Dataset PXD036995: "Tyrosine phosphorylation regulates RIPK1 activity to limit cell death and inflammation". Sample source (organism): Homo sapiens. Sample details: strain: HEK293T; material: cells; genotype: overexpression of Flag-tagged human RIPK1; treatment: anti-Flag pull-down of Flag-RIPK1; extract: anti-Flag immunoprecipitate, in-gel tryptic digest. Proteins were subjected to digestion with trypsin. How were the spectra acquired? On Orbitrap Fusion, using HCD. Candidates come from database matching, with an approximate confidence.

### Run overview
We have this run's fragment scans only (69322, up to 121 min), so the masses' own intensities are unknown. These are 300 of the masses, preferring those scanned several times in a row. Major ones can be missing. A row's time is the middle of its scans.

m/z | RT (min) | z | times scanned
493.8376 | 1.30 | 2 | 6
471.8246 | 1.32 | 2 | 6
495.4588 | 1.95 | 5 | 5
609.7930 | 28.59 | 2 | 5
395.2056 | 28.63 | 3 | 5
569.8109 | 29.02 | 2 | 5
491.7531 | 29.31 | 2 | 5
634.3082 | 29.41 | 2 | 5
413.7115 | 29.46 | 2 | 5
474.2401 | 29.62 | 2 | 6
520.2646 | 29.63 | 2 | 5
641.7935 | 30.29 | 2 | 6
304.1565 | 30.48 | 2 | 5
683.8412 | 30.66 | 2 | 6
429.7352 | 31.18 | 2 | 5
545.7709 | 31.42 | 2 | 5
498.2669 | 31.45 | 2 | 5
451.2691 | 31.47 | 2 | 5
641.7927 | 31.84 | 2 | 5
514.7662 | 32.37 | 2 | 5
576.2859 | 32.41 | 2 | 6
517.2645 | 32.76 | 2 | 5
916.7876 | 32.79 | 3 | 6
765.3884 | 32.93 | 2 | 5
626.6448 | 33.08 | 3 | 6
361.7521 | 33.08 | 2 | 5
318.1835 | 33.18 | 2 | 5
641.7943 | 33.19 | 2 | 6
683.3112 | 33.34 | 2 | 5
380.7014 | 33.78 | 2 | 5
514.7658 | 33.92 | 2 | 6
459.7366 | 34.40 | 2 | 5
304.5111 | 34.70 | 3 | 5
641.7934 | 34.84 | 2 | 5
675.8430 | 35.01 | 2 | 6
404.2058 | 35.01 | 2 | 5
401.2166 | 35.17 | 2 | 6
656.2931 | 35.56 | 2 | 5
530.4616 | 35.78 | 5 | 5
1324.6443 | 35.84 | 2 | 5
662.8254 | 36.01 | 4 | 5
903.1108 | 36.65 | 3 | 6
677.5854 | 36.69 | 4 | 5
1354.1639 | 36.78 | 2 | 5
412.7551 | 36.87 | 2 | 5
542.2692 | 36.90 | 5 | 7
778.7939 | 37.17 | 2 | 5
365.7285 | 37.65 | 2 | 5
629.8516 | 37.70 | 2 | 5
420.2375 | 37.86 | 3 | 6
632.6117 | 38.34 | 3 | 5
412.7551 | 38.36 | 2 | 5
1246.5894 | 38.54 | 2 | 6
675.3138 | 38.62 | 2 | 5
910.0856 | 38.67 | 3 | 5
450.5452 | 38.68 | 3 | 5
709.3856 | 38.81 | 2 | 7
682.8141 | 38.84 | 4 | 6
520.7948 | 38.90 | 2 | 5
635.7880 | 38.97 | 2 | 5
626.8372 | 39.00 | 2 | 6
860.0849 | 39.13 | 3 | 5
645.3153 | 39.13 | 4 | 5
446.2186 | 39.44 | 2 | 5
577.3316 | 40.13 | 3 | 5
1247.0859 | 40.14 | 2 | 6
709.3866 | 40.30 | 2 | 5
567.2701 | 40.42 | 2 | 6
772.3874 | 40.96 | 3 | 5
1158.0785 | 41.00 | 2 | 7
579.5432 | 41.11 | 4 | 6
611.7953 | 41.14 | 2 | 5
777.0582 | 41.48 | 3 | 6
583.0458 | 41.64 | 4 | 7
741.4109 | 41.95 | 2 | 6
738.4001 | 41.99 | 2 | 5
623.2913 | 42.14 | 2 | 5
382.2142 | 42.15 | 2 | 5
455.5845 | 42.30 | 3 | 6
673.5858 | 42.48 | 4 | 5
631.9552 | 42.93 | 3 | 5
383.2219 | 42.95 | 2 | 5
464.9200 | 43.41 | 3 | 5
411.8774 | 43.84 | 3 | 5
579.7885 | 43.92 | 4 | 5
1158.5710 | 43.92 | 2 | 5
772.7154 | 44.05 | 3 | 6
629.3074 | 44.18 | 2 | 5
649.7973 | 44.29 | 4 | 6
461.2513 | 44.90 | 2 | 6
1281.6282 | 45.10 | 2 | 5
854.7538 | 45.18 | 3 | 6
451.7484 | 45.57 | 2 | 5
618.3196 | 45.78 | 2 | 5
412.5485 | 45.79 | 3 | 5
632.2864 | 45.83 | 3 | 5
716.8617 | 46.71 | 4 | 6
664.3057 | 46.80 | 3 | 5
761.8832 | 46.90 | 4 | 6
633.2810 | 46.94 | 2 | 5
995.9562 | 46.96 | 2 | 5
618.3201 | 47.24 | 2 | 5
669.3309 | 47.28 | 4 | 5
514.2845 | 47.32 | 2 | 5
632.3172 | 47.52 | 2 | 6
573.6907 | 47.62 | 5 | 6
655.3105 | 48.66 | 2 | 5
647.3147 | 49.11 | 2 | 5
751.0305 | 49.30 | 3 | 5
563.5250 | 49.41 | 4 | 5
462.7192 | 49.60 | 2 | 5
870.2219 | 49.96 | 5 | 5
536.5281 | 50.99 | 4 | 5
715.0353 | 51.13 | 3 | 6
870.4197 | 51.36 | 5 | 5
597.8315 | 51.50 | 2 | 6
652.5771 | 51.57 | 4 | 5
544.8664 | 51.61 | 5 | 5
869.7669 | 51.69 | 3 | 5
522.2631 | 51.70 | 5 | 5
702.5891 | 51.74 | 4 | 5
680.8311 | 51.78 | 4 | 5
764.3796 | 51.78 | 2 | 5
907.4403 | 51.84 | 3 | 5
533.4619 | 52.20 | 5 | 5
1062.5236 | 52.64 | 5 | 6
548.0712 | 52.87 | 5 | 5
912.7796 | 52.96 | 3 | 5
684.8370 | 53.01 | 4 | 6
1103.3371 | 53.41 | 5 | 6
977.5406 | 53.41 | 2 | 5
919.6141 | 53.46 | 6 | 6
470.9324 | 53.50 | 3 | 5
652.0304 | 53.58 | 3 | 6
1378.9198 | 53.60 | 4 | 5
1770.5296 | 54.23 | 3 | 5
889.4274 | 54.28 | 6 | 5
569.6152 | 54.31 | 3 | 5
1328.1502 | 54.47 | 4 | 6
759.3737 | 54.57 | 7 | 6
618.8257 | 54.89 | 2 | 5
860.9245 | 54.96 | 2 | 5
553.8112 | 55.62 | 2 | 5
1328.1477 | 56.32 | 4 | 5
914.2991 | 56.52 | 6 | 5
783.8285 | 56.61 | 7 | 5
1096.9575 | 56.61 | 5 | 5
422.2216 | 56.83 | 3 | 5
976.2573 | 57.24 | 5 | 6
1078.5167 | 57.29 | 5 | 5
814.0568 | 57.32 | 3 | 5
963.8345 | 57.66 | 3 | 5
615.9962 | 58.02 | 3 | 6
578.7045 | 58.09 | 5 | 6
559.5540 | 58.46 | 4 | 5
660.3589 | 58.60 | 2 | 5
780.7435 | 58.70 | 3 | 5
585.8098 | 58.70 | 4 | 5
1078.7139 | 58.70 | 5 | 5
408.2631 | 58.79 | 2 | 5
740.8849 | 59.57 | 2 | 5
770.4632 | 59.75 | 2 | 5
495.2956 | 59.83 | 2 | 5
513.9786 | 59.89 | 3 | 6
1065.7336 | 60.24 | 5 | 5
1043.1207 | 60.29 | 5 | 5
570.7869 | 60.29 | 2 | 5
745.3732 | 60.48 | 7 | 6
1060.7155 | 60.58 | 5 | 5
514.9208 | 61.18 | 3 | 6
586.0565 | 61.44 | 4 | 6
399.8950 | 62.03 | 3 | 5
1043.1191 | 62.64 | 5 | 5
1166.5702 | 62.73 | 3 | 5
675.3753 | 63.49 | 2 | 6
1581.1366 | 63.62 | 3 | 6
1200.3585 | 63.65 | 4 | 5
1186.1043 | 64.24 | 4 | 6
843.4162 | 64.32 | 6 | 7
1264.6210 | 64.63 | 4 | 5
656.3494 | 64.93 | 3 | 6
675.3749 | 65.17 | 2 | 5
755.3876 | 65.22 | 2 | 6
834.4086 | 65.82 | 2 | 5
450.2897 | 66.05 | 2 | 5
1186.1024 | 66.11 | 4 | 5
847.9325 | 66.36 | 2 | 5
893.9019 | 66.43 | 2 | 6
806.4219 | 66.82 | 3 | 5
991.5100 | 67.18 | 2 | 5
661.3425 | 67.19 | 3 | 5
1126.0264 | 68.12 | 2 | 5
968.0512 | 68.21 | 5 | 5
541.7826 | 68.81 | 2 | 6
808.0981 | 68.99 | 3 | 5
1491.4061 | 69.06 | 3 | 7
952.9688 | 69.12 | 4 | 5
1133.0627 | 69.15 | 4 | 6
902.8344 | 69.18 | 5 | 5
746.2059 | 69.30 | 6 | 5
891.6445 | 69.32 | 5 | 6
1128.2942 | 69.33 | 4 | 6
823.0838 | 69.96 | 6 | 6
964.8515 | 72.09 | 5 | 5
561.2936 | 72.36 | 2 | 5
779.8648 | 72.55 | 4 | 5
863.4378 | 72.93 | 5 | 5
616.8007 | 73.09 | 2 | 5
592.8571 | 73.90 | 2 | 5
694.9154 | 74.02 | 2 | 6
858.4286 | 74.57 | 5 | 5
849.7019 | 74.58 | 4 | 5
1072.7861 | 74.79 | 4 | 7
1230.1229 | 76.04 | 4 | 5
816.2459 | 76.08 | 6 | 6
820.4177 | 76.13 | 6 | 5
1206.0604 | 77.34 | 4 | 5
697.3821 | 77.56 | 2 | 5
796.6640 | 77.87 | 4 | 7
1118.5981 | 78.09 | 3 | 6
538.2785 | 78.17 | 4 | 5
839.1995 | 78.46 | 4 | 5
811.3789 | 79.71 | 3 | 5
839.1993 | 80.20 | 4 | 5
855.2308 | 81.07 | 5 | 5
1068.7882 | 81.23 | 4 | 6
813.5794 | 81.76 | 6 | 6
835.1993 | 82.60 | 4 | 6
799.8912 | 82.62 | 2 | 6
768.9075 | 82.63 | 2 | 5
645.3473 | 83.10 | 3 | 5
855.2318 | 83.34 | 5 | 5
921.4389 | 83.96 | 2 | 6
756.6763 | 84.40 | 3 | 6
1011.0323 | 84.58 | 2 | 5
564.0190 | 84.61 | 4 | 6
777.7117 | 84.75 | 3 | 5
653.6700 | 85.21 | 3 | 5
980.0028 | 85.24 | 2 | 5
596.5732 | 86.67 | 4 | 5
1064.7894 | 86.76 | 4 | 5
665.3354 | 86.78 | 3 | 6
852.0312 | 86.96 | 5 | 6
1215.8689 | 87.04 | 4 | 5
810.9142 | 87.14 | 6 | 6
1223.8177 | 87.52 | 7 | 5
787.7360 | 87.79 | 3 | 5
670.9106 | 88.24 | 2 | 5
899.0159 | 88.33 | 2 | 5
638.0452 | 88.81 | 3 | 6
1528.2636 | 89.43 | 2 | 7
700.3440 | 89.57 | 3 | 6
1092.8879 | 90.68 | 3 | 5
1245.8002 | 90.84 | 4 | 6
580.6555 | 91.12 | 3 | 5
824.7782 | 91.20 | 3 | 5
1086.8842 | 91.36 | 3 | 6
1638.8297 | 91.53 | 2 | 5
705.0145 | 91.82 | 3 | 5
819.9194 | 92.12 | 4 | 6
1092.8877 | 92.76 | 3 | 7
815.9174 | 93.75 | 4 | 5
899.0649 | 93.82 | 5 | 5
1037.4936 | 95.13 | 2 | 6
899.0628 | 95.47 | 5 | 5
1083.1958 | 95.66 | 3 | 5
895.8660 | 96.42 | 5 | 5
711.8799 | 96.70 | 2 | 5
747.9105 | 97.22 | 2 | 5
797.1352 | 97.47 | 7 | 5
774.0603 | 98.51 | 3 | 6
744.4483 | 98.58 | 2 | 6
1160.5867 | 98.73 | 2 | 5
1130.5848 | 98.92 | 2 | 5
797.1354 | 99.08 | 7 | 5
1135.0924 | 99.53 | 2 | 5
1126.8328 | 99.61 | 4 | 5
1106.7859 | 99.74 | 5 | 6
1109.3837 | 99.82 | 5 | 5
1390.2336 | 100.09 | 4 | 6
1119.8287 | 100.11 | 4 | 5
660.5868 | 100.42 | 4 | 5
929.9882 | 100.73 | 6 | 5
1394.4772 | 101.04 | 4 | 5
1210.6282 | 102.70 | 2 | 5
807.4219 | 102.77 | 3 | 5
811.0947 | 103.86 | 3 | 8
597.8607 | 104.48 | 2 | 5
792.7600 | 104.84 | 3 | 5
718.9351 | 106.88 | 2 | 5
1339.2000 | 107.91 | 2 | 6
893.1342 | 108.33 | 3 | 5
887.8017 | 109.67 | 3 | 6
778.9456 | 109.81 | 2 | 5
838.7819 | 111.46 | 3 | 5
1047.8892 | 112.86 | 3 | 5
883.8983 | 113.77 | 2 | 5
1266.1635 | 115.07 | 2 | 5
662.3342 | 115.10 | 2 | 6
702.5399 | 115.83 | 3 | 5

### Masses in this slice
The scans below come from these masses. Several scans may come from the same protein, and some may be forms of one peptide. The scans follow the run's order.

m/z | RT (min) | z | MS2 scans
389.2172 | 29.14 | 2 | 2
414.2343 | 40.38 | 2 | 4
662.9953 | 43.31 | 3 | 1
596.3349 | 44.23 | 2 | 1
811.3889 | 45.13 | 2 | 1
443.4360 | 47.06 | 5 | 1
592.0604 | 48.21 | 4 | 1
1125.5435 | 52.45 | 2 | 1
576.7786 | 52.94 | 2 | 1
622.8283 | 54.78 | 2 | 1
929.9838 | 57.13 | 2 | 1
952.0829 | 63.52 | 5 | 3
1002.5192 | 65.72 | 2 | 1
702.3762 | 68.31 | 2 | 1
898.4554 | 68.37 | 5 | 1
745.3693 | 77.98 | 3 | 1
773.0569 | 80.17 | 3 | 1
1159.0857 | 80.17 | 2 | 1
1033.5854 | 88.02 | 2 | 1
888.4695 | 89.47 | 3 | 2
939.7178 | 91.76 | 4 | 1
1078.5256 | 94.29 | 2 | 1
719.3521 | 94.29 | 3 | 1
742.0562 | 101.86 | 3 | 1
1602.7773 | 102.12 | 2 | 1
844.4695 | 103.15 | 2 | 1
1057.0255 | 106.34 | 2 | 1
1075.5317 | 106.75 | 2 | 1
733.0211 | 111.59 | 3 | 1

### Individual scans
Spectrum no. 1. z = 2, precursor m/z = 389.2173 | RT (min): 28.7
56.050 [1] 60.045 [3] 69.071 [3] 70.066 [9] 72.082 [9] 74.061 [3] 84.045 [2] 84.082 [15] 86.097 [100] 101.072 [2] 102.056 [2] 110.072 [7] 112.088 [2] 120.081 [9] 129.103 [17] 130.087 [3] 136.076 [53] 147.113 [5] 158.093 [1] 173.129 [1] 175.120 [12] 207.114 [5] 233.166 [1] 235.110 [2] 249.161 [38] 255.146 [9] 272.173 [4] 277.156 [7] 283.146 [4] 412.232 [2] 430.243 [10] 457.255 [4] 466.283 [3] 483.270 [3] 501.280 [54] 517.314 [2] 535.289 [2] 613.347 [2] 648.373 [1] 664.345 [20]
Assignments:
175.120 → y1
272.173 → y2
430.243 → y4
501.280 → y5
664.345 → y6
277.156 → b2
158.093 → y1-NH3
255.146 → y2-NH3
412.232 → y4-H2O
207.114 → y4-NH3++
483.270 → y5-H2O
249.161 → a2
235.110 → internal-YA
70.066 → immonium P
74.061 → immonium T
86.097 → immonium L/I
112.088 → immonium R-NH3
136.076 → immonium Y
Interpretation: IYAGTPR
Conf.: 99%
Source protein: Nuclear pore complex protein Nup155 (NUP155, O75694)

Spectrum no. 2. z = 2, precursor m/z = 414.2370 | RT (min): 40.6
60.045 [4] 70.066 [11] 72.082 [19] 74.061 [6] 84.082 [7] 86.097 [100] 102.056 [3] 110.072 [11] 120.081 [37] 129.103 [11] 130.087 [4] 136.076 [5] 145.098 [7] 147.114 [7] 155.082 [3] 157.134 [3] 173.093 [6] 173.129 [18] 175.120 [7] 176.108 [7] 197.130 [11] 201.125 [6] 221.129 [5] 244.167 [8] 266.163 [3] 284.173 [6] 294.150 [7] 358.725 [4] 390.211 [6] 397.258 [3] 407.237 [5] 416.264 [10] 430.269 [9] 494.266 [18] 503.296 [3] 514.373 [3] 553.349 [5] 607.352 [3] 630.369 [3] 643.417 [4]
Assignments:
175.120 → y1
358.725 → y6++
294.150 → b3-H2O
197.130 → a2
60.045 → immonium S
86.097 → immonium L/I
Interpretation: [Gln->pyro-Glu]-QISDLIR
Conf.: 40%
Lower-ranked matches: SDARLHK with an M+1 precursor, 15%; something unlisted, 45%
More than one peptide fits the precursor and some of the fragments.
Source protein: Bridge-like lipid transfer protein family member 1 (BLTP1, Q2LD37), if the peptide is right

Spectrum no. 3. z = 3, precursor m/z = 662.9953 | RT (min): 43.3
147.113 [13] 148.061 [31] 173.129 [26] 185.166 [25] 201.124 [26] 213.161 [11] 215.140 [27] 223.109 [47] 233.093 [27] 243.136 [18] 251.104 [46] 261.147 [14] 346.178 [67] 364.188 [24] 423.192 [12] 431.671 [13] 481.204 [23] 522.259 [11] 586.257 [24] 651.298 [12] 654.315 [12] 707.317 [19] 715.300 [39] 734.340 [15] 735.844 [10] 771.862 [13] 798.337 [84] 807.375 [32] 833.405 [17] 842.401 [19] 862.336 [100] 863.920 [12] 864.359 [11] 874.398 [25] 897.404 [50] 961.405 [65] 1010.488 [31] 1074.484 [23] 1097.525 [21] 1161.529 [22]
Assignments: no assignments
Interpretation: no peptide assigned
Several fragments fit a peptide of similar m/z: YSLVM[Oxidation]EYM[Oxidation]EK (2+), giving y1 147.113, b2 251.104, b3 364.188, y3 423.192, y4 586.257, y5 715.300, y6 862.336, y7 961.405, y8 1074.484

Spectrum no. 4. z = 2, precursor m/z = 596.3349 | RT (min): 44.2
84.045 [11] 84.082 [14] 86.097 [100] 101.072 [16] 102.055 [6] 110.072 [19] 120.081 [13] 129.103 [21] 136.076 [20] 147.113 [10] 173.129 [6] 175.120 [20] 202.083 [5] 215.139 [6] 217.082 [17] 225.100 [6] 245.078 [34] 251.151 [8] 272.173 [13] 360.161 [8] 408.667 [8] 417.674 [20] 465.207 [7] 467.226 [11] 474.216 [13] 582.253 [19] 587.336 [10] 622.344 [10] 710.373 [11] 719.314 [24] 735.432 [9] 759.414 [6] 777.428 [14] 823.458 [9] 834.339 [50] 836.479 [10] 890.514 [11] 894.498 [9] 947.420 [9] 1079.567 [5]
Assignments:
147.113 → y1
622.344 → y6
735.432 → y7
836.479 → y8
129.103 → y1-H2O
225.100 → b2-H2O
101.072 → a1
587.336 → parent-H2O++
84.045 → immonium Q-NH3
84.082 → immonium K-NH3
86.097 → immonium L/I
Interpretation: QNLTLSLSSTK
Conf.: 90%
Source protein: Mitoguardin 1 (MIGA1, Q8NAN2)

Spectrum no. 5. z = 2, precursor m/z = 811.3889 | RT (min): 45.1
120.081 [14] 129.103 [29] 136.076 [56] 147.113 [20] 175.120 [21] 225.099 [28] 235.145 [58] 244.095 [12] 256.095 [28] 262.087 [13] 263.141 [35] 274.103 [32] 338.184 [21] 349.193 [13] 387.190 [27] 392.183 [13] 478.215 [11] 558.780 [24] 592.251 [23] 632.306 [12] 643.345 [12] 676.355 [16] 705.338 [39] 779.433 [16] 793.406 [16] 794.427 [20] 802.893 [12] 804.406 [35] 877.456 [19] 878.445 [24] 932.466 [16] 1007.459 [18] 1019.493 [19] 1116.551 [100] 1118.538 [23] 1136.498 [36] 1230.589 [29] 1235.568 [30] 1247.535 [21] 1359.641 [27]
Assignments:
175.120 → y1
478.215 → y3
592.251 → y4
705.338 → y5
804.406 → y6
932.466 → y7
1019.493 → y8
1116.551 → y9
558.780 → y9++
1230.589 → y10
1359.641 → y11
263.141 → b2
392.183 → b3
235.145 → a2
244.095 → internal-EN
136.076 → immonium Y
Interpretation: YVENPSQVLNC[Carbamidomethyl]E[Methyl]R
Conf.: 90%
Source protein: Nuclear pore complex protein Nup155 (NUP155, O75694)

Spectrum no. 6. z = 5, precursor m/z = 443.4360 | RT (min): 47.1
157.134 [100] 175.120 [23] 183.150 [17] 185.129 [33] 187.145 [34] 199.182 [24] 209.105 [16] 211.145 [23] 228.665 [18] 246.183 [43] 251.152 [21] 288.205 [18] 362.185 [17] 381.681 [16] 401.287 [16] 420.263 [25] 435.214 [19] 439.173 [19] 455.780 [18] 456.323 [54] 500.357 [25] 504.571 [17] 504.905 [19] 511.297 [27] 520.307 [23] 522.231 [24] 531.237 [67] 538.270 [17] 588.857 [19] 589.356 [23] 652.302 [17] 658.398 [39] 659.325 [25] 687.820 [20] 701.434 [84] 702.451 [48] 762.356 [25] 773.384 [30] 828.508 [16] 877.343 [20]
Assignments:
246.183 → y2
456.323 → y4
228.665 → y4++
702.451 → y6
420.263 → y7++
455.780 → y8++
520.307 → y9++
185.129 → b2
538.270 → b5
762.356 → b7
381.681 → b7++
531.237 → b10++
652.302 → b12++
687.820 → b13++
504.571 → b14+++
511.297 → y9-H2O++
522.231 → b10-H2O++
157.134 → a2
183.150 → internal-PL-CO
209.105 → internal-AH
211.145 → internal-PL
504.905 → b14+++ iso1
Interpretation: AISHEHSPSDLEAHFVPLVK
Conf.: 99%
Source protein: Serine/threonine-protein phosphatase 2A 65 kDa regulatory subunit A alpha isoform (PPP2R1A, P30153)

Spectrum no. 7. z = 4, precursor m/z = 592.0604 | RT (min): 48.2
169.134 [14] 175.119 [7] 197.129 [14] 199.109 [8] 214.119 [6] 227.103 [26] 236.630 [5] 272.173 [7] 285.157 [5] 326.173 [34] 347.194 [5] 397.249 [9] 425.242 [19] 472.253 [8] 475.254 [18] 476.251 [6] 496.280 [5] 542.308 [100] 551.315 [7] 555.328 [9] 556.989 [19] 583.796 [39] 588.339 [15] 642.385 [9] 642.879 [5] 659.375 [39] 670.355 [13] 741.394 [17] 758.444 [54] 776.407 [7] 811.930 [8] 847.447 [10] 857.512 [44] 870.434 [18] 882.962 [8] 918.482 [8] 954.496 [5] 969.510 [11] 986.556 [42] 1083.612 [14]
Assignments:
326.173 → y6++
776.407 → y14++
811.930 → y15++
847.447 → y16++
882.962 → y17++
918.482 → y18++
Interpretation: SSAAAAAAAAAGQIHHVTQNGGLYK
Conf.: 90%
Source protein: Serine palmitoyltransferase 2 (SPTLC2, O15270)
Probably mixed in: VPEVVALGAAEK (2+), giving b2 197.129, y3 347.194, b4 425.242, y5 475.254, y6 588.339, y7 659.375, y8 758.444, y9 857.512, y10 986.556, y11 1083.612

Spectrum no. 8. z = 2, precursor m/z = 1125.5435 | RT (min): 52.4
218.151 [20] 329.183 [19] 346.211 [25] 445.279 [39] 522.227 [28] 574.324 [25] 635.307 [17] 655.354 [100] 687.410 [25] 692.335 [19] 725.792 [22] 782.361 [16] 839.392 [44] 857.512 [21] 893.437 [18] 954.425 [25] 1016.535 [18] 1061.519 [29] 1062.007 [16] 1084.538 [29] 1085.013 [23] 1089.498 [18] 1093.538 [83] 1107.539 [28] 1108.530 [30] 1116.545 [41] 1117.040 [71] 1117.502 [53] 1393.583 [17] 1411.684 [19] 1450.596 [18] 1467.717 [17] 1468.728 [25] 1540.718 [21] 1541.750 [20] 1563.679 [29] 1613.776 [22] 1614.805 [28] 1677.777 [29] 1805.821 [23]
Assignments:
218.151 → y2
346.211 → y3
445.279 → y4
574.324 → y5
687.410 → y6
857.512 → y8
1411.684 → y12
1540.718 → y13
1677.777 → y14
1061.519 → y18++
839.392 → b8
954.425 → b9
1117.502 → b10
1393.583 → b12
1450.596 → b13
725.792 → b13++
1563.679 → b14
1805.821 → b16
329.183 → y3-NH3
692.335 → b7-H2O
1089.498 → a10
1093.538 → parent-CH4SO++
1116.545 → parent-H2O++
1117.040 → parent-NH3++
Interpretation: GATELTHEDYM[Oxidation]EGILEVQAK
Conf.: 99%
Source protein: 26S proteasome regulatory subunit 6A (PSMC3, P17980)

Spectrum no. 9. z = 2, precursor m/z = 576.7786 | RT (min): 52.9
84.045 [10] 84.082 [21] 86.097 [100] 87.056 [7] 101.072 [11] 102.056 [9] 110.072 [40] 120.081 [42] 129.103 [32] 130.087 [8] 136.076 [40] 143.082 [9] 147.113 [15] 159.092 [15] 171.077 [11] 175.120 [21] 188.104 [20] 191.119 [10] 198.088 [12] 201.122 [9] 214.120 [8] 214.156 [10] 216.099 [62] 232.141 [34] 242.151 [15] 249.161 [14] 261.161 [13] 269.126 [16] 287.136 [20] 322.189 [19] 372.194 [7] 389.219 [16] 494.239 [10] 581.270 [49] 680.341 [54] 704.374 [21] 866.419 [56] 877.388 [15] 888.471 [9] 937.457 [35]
Assignments:
175.120 → y1
232.141 → y2
494.239 → y4
581.270 → y5
680.341 → y6
866.419 → y7
937.457 → y8
216.099 → b2
287.136 → b3
198.088 → b2-H2O
269.126 → b3-H2O
87.056 → a1
188.104 → a2
120.081 → immonium F
159.092 → immonium W
Interpretation: NTAWVSFDGR
Conf.: 99%
Source protein: NAD kinase (NADK, O95544)

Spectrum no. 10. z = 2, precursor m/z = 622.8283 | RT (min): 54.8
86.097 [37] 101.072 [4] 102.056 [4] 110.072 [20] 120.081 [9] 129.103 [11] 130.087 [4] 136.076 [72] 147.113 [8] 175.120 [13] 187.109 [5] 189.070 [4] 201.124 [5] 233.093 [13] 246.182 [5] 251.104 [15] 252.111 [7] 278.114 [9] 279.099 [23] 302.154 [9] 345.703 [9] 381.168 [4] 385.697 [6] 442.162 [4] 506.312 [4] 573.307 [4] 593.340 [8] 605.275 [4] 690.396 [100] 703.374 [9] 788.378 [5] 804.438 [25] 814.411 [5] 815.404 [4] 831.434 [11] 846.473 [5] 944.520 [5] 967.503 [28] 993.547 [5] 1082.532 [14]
Assignments:
147.113 → y1
246.182 → y2
846.473 → y8
993.547 → y9
252.111 → b2
129.103 → y1-H2O
130.087 → y1-NH3
381.168 → b3-H2O
86.097 → immonium L/I
110.072 → immonium H
120.081 → immonium F
Interpretation: HNFPALFGDVK
Conf.: 90%
Source protein: Uridine phosphorylase 1 (UPP1, Q16831)
Probably mixed in: YDYNPSFAIR (2+), giving y1 175.120, b2 279.099, b3 442.162, y4 506.312, y5 593.340, y6 690.396, y7 804.438, y8 967.503, y9 1082.532

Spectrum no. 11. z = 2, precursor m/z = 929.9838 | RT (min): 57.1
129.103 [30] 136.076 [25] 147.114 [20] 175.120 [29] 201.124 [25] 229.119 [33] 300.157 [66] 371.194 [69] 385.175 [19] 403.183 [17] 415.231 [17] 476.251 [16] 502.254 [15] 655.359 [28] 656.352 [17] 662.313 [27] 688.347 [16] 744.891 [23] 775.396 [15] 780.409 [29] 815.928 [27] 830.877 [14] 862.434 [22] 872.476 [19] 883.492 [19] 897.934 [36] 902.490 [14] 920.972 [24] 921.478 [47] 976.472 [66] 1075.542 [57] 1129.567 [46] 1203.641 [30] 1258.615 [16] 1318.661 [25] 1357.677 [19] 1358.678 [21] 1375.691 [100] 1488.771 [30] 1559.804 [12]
Assignments:
175.120 → y1
476.251 → y4
662.313 → y6
775.396 → y7
862.434 → y8
976.472 → y9
1075.542 → y10
1203.641 → y11
1318.661 → y12
1375.691 → y13
688.347 → y13++
1488.771 → y14
744.891 → y14++
1559.804 → y15
780.409 → y15++
815.928 → y16++
872.476 → y17++
229.119 → b2
300.157 → b3
371.194 → b4
883.492 → b9
1357.677 → y13-H2O
201.124 → a2
920.972 → parent-H2O++
921.478 → parent-NH3++
1358.678 → y13-H2O iso1
Interpretation: DLAALGDKVNSLGETAER
Conf.: 99%
Source protein: Spectrin alpha chain, non-erythrocytic 1 (SPTAN1, Q13813)

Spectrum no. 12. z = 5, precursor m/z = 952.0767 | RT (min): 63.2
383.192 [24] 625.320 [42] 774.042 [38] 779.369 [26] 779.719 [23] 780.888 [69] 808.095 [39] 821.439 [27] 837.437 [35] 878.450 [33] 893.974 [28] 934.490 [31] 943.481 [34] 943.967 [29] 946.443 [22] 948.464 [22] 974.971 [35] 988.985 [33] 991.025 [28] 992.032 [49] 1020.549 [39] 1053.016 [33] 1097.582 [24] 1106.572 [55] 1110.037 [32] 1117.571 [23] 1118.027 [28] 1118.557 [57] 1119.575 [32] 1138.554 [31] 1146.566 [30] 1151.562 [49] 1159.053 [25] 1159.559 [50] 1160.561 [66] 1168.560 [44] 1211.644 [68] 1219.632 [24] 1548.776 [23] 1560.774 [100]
Assignments: no assignments
Interpretation: no reliable match

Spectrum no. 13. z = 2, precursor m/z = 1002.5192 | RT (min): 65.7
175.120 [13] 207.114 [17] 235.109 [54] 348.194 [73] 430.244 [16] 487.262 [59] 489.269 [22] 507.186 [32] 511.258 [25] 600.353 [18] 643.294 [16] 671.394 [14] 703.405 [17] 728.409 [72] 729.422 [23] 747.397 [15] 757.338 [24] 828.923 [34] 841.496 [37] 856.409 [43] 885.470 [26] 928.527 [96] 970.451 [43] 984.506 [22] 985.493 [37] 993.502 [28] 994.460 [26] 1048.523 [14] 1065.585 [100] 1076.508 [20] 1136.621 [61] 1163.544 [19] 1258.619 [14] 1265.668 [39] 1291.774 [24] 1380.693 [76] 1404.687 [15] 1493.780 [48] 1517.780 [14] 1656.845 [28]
Assignments:
175.120 → y1
430.244 → y4
487.262 → y5
600.353 → y6
671.394 → y7
728.409 → y8
841.496 → y9
928.527 → y10
1065.585 → y11
1136.621 → y12
1265.668 → y13
1380.693 → y14
1493.780 → y15
747.397 → y15++
1656.845 → y16
828.923 → y16++
885.470 → y17++
235.109 → b2
348.194 → b3
511.258 → b4
1076.508 → b9
1163.544 → b10
1404.687 → b13
1517.780 → b14
1258.619 → b11-H2O
207.114 → a2
1048.523 → a9
Interpretation: AYLYLDEAHSIGALGPTGR
Conf.: 99%
Source protein: Serine palmitoyltransferase 2 (SPTLC2, O15270)

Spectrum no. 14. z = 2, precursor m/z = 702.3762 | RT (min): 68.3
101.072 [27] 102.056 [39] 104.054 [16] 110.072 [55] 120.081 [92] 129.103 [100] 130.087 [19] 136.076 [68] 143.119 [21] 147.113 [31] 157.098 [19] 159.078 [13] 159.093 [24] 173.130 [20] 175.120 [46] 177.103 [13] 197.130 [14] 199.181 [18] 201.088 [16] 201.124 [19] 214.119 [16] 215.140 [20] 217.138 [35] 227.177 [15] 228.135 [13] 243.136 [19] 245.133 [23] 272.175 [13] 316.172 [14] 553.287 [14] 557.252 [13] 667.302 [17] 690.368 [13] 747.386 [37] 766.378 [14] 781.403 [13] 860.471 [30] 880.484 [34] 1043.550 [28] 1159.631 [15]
Assignments:
147.113 → y1
690.368 → y6
747.386 → y7
860.471 → y8
1159.631 → y11
245.133 → b2
316.172 → b3
129.103 → y1-H2O
130.087 → y1-NH3
217.138 → a2
228.135 → internal-LGG
102.056 → immonium E
104.054 → immonium M
Interpretation: MLAEVLGGINC[Carbamidomethyl]VK
Conf.: 99%
Source protein: FAST kinase domain-containing protein 1, mitochondrial (FASTKD1, Q53R41)

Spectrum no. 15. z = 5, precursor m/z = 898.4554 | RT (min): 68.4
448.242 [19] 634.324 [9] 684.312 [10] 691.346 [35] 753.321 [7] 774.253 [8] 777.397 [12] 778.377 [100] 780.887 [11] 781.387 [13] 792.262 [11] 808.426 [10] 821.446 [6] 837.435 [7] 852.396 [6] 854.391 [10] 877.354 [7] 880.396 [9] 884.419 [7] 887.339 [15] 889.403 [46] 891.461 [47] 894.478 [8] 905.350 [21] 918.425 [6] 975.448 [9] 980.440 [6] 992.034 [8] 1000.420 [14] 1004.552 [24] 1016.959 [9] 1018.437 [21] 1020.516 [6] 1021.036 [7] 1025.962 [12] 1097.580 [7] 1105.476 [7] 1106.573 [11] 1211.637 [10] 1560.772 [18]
Assignments: no assignments
Interpretation: none found

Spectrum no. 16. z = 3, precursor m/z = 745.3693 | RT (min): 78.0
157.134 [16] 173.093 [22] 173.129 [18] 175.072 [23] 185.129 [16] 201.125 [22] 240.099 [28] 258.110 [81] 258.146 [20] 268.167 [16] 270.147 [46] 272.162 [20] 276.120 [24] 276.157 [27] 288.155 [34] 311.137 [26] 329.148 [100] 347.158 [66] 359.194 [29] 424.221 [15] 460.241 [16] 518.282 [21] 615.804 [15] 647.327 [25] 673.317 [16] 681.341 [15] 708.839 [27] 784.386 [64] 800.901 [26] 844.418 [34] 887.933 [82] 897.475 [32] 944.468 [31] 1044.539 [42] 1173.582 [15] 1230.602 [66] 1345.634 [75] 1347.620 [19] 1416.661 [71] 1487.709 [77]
Assignments:
276.157 → y2
518.282 → y4
647.327 → y5
784.386 → y6
897.475 → y7
1044.539 → y8
1173.582 → y9
1230.602 → y10
615.804 → y10++
1345.634 → y11
673.317 → y11++
1416.661 → y12
708.839 → y12++
1487.709 → y13
800.901 → y14++
844.418 → y15++
887.933 → y16++
944.468 → y17++
175.072 → b2
276.120 → b3
347.158 → b4
460.241 → b5
258.146 → y2-H2O
258.110 → b3-H2O
329.148 → b4-H2O
157.134 → internal-AI-CO
173.093 → internal-TA
173.129 → internal-IS-CO
185.129 → internal-AI
201.125 → internal-IS
270.147 → internal-ISS-H2O
272.162 → internal-AIS
288.155 → internal-ISS
359.194 → internal-AISS
Interpretation: SSTAISSIAADGEFLHELEEK
Conf.: 99%
Source protein: Nuclear pore complex protein Nup155 (NUP155, O75694)

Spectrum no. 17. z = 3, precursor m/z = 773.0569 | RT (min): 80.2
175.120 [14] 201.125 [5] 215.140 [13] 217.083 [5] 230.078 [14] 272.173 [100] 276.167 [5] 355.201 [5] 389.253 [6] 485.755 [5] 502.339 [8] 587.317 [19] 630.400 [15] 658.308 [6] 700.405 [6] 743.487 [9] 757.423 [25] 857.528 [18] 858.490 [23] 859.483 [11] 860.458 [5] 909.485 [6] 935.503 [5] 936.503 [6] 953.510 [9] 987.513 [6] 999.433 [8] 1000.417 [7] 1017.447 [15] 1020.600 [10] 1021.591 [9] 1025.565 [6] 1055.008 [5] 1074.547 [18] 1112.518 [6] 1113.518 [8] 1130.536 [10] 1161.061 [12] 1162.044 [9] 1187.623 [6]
Assignments:
175.120 → y1
272.173 → y2
587.317 → y5
700.405 → y6
757.423 → y7
987.513 → y9
1074.547 → y10
1187.623 → y11
1017.447 → b10
1130.536 → b11
999.433 → b10-H2O
1000.417 → b10-NH3
1112.518 → b11-H2O
1113.518 → b11-NH3
201.125 → internal-LS
217.083 → internal-SE
Interpretation: ETGINTGSQELLSETGISLDPR
Conf.: 90%
Source protein: Inhibitor of nuclear factor kappa-B kinase subunit alpha (CHUK, O15111)
Probably mixed in: LPLHLYDTPGSTYNLQILTR (3+), giving y2 276.167, y3 389.253, y4 502.339, y5 630.400, y7 857.528, b8 953.510

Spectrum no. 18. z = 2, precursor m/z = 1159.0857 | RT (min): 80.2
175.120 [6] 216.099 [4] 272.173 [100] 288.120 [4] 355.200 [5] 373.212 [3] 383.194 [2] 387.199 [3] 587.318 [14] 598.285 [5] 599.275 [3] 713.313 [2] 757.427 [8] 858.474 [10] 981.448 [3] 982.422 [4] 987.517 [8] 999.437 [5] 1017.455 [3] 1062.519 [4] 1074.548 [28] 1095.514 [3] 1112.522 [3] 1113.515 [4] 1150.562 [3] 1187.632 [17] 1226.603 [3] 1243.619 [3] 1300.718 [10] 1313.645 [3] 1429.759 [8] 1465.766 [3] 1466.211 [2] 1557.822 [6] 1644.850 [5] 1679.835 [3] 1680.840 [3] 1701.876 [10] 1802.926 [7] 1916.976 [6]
The same neutral mass as scan 17, in a different charge state and at about the same time. The peaks in common include that scan's b10, y1, y2, y5, y7, y9, y10 and y11.
Assignments:
175.120 → y1
272.173 → y2
387.199 → y3
587.318 → y5
757.427 → y7
858.474 → y8
987.517 → y9
1074.548 → y10
1187.632 → y11
1300.718 → y12
1429.759 → y13
1557.822 → y14
1644.850 → y15
1701.876 → y16
1802.926 → y17
1916.976 → y18
288.120 → b3
1017.455 → b10
1243.619 → b12
383.194 → b4-H2O
598.285 → b6-H2O
599.275 → b6-NH3
999.437 → b10-H2O
1112.522 → b11-H2O
1113.515 → b11-NH3
1226.603 → b12-NH3
1150.562 → parent-NH3++
216.099 → internal-NT
Interpretation: ETGINTGSQELLSETGISLDPR
Conf.: 99%
Source protein: Inhibitor of nuclear factor kappa-B kinase subunit alpha (CHUK, O15111)

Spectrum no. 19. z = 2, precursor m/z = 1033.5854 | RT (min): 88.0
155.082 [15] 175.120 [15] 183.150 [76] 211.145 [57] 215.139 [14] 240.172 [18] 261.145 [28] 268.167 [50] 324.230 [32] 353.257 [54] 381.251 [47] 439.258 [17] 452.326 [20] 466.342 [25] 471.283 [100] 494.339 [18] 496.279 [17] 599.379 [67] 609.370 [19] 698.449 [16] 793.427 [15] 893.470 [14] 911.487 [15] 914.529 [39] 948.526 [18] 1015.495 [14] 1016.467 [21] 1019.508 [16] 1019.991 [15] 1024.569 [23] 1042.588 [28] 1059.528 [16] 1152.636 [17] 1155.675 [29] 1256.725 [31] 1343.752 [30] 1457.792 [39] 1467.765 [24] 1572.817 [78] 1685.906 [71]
Assignments:
261.145 → y2
471.283 → y4
599.379 → y5
698.449 → y6
914.529 → y8
1042.588 → y9
1155.675 → y10
1256.725 → y11
1343.752 → y12
1457.792 → y13
1572.817 → y14
1685.906 → y15
948.526 → y17++
268.167 → b3
381.251 → b4
494.339 → b5
609.370 → b6
911.487 → b9
1024.569 → b10
1152.636 → b11
1467.765 → b14
793.427 → b8-NH3
893.470 → b9-H2O
240.172 → a3
353.257 → a4
466.342 → a5
155.082 → internal-GP
183.150 → internal-PI-CO
211.145 → internal-PI
215.139 → internal-TL
324.230 → internal-PIL
439.258 → internal-PILD
452.326 → internal-KPIL
Interpretation: IGPILDNSTLQSEVKPILE
Conf.: 99%
Source protein: Serine/threonine-protein phosphatase 2A 65 kDa regulatory subunit A alpha isoform (PPP2R1A, P30153)

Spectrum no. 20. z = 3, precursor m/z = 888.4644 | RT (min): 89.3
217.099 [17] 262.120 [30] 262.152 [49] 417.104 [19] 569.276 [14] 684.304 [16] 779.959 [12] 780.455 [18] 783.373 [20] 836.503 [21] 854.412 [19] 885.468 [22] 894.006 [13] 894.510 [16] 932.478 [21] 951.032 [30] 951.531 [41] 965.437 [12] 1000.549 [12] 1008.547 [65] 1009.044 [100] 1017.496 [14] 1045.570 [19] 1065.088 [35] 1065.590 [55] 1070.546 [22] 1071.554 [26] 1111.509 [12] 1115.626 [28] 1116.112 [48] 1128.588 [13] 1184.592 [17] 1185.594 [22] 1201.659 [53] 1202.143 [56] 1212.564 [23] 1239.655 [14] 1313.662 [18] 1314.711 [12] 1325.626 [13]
Assignments:
569.276 → y4
684.304 → y5
783.373 → y6
854.412 → y7
1111.509 → y9
1212.564 → y10
1325.626 → y11
885.468 → b10
1239.655 → b14
965.437 → y8-NH3
Interpretation: IGTSGGIGLEPGTVVITEQAVDTC[Propionamide]FK
Conf.: 35%
Lower-ranked matches: something unlisted, 65%
Source protein: Uridine phosphorylase 1 (UPP1, Q16831), if the peptide is right

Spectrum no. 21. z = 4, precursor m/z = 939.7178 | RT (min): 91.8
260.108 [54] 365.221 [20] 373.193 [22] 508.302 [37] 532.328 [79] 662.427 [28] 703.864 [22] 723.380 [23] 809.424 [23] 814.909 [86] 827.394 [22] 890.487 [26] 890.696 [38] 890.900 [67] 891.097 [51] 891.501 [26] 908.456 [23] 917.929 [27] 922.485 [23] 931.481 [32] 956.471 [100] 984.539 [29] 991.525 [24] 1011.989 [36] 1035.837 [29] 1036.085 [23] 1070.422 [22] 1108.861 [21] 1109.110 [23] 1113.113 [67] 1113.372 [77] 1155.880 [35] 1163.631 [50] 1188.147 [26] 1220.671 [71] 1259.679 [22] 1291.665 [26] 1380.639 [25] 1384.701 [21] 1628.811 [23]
Assignments:
532.328 → y4
1384.701 → y12
1628.811 → y14
814.909 → y14++
956.471 → y17++
1259.679 → b11
703.864 → b12++
1011.989 → y18-NH3++
Interpretation: LNLLQSHPQEVM[Oxidation]YFQPGEPFGSVEDDHIPFLR
Conf.: 60%
Lower-ranked matches: something unlisted, 40%
Source protein: Glutaminyl-peptide cyclotransferase-like protein (QPCTL, Q9NXS2), if the peptide is right

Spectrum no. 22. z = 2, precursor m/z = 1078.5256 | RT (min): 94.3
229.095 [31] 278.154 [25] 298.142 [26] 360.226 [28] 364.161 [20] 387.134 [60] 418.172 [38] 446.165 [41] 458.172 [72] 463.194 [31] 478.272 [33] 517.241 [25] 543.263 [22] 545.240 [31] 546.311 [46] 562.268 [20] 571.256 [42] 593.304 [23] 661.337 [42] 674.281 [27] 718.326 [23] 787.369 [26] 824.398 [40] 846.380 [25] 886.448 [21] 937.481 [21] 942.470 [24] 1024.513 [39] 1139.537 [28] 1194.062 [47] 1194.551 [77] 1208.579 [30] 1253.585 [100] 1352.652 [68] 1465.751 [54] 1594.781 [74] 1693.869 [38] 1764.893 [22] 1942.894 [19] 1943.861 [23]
Assignments:
360.226 → y3
546.311 → y4
661.337 → y5
824.398 → y6
937.481 → y7
1024.513 → y8
1139.537 → y9
1253.585 → y10
1352.652 → y11
1465.751 → y12
1594.781 → y13
1693.869 → y14
1764.893 → y15
229.095 → b3
463.194 → b5
562.268 → b6
446.165 → b5-NH3
545.240 → b6-NH3
674.281 → b7-NH3
787.369 → b8-NH3
886.448 → b9-NH3
Interpretation: GGNYAVELVNDSLYDWNVK
Conf.: 99%
Source protein: Ubiquitin-conjugating enzyme E2 Q1 (UBE2Q1, Q7Z7E8)

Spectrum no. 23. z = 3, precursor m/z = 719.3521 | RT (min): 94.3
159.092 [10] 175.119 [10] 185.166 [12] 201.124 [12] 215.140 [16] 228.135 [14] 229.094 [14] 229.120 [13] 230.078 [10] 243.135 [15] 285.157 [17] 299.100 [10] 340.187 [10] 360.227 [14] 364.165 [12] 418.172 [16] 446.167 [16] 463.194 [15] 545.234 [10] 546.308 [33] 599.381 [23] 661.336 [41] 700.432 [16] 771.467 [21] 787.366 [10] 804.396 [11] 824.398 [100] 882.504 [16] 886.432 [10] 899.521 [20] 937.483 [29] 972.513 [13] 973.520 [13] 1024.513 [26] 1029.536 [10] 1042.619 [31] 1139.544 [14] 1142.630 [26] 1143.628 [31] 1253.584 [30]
The same neutral mass as scan 22, at another charge and at about the same time. Shared peaks include that scan's y3, y4, y5, y6, y7, y8, y9 and y10.
Assignments:
360.227 → y3
546.308 → y4
661.336 → y5
824.398 → y6
937.483 → y7
1024.513 → y8
1139.544 → y9
1253.584 → y10
229.094 → b3
463.194 → b5
804.396 → b8
446.167 → b5-NH3
545.234 → b6-NH3
787.366 → b8-NH3
886.432 → b9-NH3
201.124 → internal-SL
215.140 → internal-EL-CO
229.120 → internal-VE
230.078 → internal-ND
243.135 → internal-EL
159.092 → immonium W
Interpretation: GGNYAVELVNDSLYDWNVK
Conf.: 99%
Source protein: Ubiquitin-conjugating enzyme E2 Q1 (UBE2Q1, Q7Z7E8)

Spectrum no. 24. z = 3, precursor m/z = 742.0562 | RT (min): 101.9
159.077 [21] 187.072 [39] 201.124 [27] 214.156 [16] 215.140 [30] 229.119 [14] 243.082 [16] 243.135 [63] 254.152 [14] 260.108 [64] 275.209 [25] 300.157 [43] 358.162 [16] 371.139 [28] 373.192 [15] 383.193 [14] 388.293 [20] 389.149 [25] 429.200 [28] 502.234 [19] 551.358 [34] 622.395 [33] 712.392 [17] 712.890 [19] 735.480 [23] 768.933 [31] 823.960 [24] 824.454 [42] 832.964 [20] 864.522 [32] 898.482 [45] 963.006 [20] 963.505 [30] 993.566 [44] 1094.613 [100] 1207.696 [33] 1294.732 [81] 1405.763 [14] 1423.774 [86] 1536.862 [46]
Assignments:
275.209 → y2
388.293 → y3
551.358 → y4
622.395 → y5
735.480 → y6
864.522 → y7
993.566 → y8
1094.613 → y9
1207.696 → y10
1294.732 → y11
1423.774 → y12
712.392 → y12++
1536.862 → y13
768.933 → y13++
832.964 → y14++
898.482 → y15++
963.006 → y16++
187.072 → b2
300.157 → b3
429.200 → b4
1405.763 → y12-H2O
823.960 → y14-H2O++
824.454 → y14-NH3++
159.077 → a2
201.124 → internal-SL
215.140 → internal-LT
229.119 → internal-DL
243.135 → internal-LE
260.108 → internal-MQ
358.162 → internal-DLE
371.139 → internal-EMQ-H2O
373.192 → internal-MQI
389.149 → internal-EMQ
502.234 → internal-LEMQ
712.890 → y12++ iso1
963.505 → y16++ iso1
Interpretation: ADLEMQIESLTEELAYLKK
Conf.: 99%
Source protein: Keratin, type I cytoskeletal 10 (KRT10, P13645) (or a close relative), a common contaminant

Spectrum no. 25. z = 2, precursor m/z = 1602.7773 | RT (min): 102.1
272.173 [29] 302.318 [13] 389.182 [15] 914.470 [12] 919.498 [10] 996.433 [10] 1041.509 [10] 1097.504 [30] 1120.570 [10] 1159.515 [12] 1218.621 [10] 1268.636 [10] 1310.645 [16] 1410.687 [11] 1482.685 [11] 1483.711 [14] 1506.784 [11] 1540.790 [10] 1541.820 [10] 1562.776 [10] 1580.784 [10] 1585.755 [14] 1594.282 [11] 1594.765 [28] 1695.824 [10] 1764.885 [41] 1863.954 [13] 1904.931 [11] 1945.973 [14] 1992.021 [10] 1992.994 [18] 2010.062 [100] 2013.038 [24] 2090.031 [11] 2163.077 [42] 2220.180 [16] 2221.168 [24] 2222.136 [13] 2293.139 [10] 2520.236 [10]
Assignments:
996.433 → y9
1159.515 → y10
1482.685 → y13
1562.776 → b15
Interpretation: DNAAVDGISLHLQDIC[Carbamidomethyl]PLLYSTDDAIC[Carbamidomethyl]SK
Conf.: 60%
Lower-ranked matches: something unlisted, 40%
Source protein: Nuclear pore complex protein Nup155 (NUP155, O75694), if the peptide is right

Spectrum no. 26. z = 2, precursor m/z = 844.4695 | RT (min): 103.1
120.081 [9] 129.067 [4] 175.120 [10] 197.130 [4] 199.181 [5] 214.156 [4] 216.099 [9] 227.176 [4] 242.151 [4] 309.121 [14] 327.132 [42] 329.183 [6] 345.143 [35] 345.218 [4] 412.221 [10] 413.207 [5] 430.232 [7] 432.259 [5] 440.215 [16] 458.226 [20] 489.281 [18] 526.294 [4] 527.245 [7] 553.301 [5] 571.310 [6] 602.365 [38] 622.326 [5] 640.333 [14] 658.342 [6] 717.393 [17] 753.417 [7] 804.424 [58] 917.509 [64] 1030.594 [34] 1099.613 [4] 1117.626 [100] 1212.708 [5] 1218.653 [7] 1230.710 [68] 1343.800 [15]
Assignments:
175.120 → y1
432.259 → y4
489.281 → y5
602.365 → y6
717.393 → y7
804.424 → y8
917.509 → y9
1030.594 → y10
1117.626 → y11
1230.710 → y12
1343.800 → y13
345.143 → b3
458.226 → b4
571.310 → b5
658.342 → b6
1099.613 → y11-H2O
1212.708 → y12-H2O
327.132 → b3-H2O
440.215 → b4-H2O
553.301 → b5-H2O
640.333 → b6-H2O
753.417 → b7-H2O
430.232 → a4
199.181 → internal-IL-CO
214.156 → internal-QI-CO
216.099 → internal-SQ
227.176 → internal-IL
242.151 → internal-QI
329.183 → internal-SQI
Interpretation: ESQILSLLSDIGSGIR
Conf.: 99%
Source protein: Inhibitor of nuclear factor kappa-B kinase subunit alpha (CHUK, O15111)

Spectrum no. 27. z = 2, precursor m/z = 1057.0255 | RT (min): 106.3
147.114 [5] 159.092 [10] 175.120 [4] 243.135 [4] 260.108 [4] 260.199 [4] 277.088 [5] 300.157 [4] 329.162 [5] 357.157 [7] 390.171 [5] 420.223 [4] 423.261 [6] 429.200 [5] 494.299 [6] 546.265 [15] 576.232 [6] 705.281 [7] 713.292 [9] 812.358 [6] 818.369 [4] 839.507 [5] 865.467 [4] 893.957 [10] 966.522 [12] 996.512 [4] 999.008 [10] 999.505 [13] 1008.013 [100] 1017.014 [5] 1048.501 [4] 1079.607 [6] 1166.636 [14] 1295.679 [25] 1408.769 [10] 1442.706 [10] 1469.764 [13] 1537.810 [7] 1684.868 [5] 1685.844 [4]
Assignments:
147.114 → y1
260.199 → y2
423.261 → y3
494.299 → y4
865.467 → y7
966.522 → y8
1079.607 → y9
1166.636 → y10
1295.679 → y11
1408.769 → y12
1537.810 → y13
300.157 → b3
429.200 → b4
576.232 → b5
705.281 → b6
818.369 → b7
1048.501 → parent-NH3++
390.171 → internal-LEM[Oxidation]
Interpretation: ADLEM[Oxidation]Q[Deamidated]IESLTEELAYLK
Conf.: 99%
Source protein: Keratin, type I cytoskeletal 10 (KRT10, P13645) (or a close relative), a common contaminant

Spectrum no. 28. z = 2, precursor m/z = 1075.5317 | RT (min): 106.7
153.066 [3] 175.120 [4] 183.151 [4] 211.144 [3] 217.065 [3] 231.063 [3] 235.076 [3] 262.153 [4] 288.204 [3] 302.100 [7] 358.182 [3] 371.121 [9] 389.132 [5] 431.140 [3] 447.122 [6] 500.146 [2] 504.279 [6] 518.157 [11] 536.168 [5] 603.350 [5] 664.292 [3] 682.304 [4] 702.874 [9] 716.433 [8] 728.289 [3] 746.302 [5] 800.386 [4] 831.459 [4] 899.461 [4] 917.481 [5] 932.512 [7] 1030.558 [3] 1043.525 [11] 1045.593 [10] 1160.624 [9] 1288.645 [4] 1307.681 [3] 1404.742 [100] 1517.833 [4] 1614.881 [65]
Assignments:
175.120 → y1
288.204 → y2
504.279 → y4
603.350 → y5
716.433 → y6
831.459 → y7
932.512 → y8
1045.593 → y9
1160.624 → y10
1307.681 → y11
1404.742 → y12
702.874 → y12++
1517.833 → y13
1614.881 → y14
231.063 → b2
302.100 → b3
389.132 → b4
536.168 → b5
746.302 → b7
371.121 → b4-H2O
518.157 → b5-H2O
682.304 → b7-CH4SO
728.289 → b7-H2O
1043.525 → parent-CH4SO++
183.151 → internal-PL-CO
211.144 → internal-PL
217.065 → internal-SM[Oxidation]-H2O
235.076 → internal-SM[Oxidation]
358.182 → internal-M[Oxidation]PL
Interpretation: DDASM[Oxidation]PLPFDLTDIVSELR
Conf.: 99%
Source protein: Alpha-ketoglutarate-dependent dioxygenase FTO (FTO, Q9C0B1)

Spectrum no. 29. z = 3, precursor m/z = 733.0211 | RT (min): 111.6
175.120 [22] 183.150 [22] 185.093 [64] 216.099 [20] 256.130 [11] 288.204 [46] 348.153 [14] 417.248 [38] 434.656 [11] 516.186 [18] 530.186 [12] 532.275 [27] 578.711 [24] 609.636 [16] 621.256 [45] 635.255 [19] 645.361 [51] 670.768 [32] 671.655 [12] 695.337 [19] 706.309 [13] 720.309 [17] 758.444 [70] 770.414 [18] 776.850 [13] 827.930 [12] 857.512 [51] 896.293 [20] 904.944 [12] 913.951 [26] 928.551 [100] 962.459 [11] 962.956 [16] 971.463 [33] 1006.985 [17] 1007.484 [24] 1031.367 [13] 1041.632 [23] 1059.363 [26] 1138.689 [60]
Assignments:
175.120 → y1
288.204 → y2
417.248 → y3
532.275 → y4
645.361 → y5
758.444 → y6
857.512 → y7
928.551 → y8
1041.632 → y9
1138.689 → y10
1059.363 → b10
Interpretation: AAADGDDS[Phospho]LYPIAVLIDELR
Conf.: 70%
Lower-ranked matches: AAADGDDSLY[Phospho]PIAVLIDELR, 20%
The fragments leave the site open.
Source protein: Serine/threonine-protein phosphatase 2A 65 kDa regulatory subunit A alpha isoform (PPP2R1A, P30153)

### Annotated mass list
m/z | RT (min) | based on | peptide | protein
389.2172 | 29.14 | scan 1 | IYAGTPR | NUP155
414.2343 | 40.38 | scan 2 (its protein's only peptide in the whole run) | [Gln->pyro-Glu]-QISDLIR (only a guess) | BLTP1, if the peptide is right (rests on one peptide)
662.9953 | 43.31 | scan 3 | no label | -
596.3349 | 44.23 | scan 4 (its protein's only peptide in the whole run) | QNLTLSLSSTK | MIGA1 (rests on one peptide)
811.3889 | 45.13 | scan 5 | YVENPSQVLNC[Carbamidomethyl]E[Methyl]R | NUP155
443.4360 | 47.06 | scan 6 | AISHEHSPSDLEAHFVPLVK | PPP2R1A
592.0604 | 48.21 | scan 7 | SSAAAAAAAAAGQIHHVTQNGGLYK | SPTLC2
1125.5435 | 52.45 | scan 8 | GATELTHEDYM[Oxidation]EGILEVQAK | PSMC3
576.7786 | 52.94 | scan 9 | NTAWVSFDGR | NADK
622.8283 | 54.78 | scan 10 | HNFPALFGDVK | UPP1
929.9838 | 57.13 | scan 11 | DLAALGDKVNSLGETAER | SPTAN1
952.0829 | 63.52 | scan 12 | no label | -
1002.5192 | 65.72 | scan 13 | AYLYLDEAHSIGALGPTGR | SPTLC2
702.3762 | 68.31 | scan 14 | MLAEVLGGINC[Carbamidomethyl]VK | FASTKD1
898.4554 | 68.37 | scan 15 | no label | -
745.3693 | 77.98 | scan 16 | SSTAISSIAADGEFLHELEEK | NUP155
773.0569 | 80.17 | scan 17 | ETGINTGSQELLSETGISLDPR | CHUK
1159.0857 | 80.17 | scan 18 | ETGINTGSQELLSETGISLDPR | CHUK
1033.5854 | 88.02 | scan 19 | IGPILDNSTLQSEVKPILE | PPP2R1A
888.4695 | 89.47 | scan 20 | IGTSGGIGLEPGTVVITEQAVDTC[Propionamide]FK (only a guess) | UPP1, if the peptide is right
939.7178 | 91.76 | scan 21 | LNLLQSHPQEVM[Oxidation]YFQPGEPFGSVEDDHIPFLR (uncertain) | QPCTL, if the peptide is right
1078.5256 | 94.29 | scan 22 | GGNYAVELVNDSLYDWNVK | UBE2Q1
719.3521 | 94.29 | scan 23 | GGNYAVELVNDSLYDWNVK | UBE2Q1
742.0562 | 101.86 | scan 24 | ADLEMQIESLTEELAYLKK | KRT10 (or a close relative), a contaminant
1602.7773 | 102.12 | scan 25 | DNAAVDGISLHLQDIC[Carbamidomethyl]PLLYSTDDAIC[Carbamidomethyl]SK (uncertain) | NUP155, if the peptide is right
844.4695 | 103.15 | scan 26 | ESQILSLLSDIGSGIR | CHUK
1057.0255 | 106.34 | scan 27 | ADLEM[Oxidation]Q[Deamidated]IESLTEELAYLK | KRT10 (or a close relative), a contaminant
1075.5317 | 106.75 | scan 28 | DDASM[Oxidation]PLPFDLTDIVSELR | FTO
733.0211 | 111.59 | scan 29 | AAADGDDS[Phospho]LYPIAVLIDELR (site uncertain) | PPP2R1A

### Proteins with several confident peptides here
- Scans 1, 5 and 16: 3 peptides of Nuclear pore complex protein Nup155 (NUP155, O75694). These scans cover residues 1127-1147, 1254-1260 and 1334-1346 of its 1391 residues. Scan 25 may belong here too.
- Scans 6, 19 and 29: 3 peptides of Serine/threonine-protein phosphatase 2A 65 kDa regulatory subunit A alpha isoform (PPP2R1A, P30153). These scans cover residues 2-21, 114-133 and 547-565 of its 589 residues.
- Scans 7 and 13: 2 peptides of Serine palmitoyltransferase 2 (SPTLC2, O15270). These scans cover residues 32-56 and 339-357 of its 562 residues.
- Scans 17, 18 and 26: 2 peptides of Inhibitor of nuclear factor kappa-B kinase subunit alpha (CHUK, O15111). These scans cover residues 118-133 and 344-365 of its 745 residues.
- Scans 24 and 27: 2 peptides of Keratin, type I cytoskeletal 10 (KRT10, P13645), a common contaminant. These scans cover residues 267-285 of its 584 residues.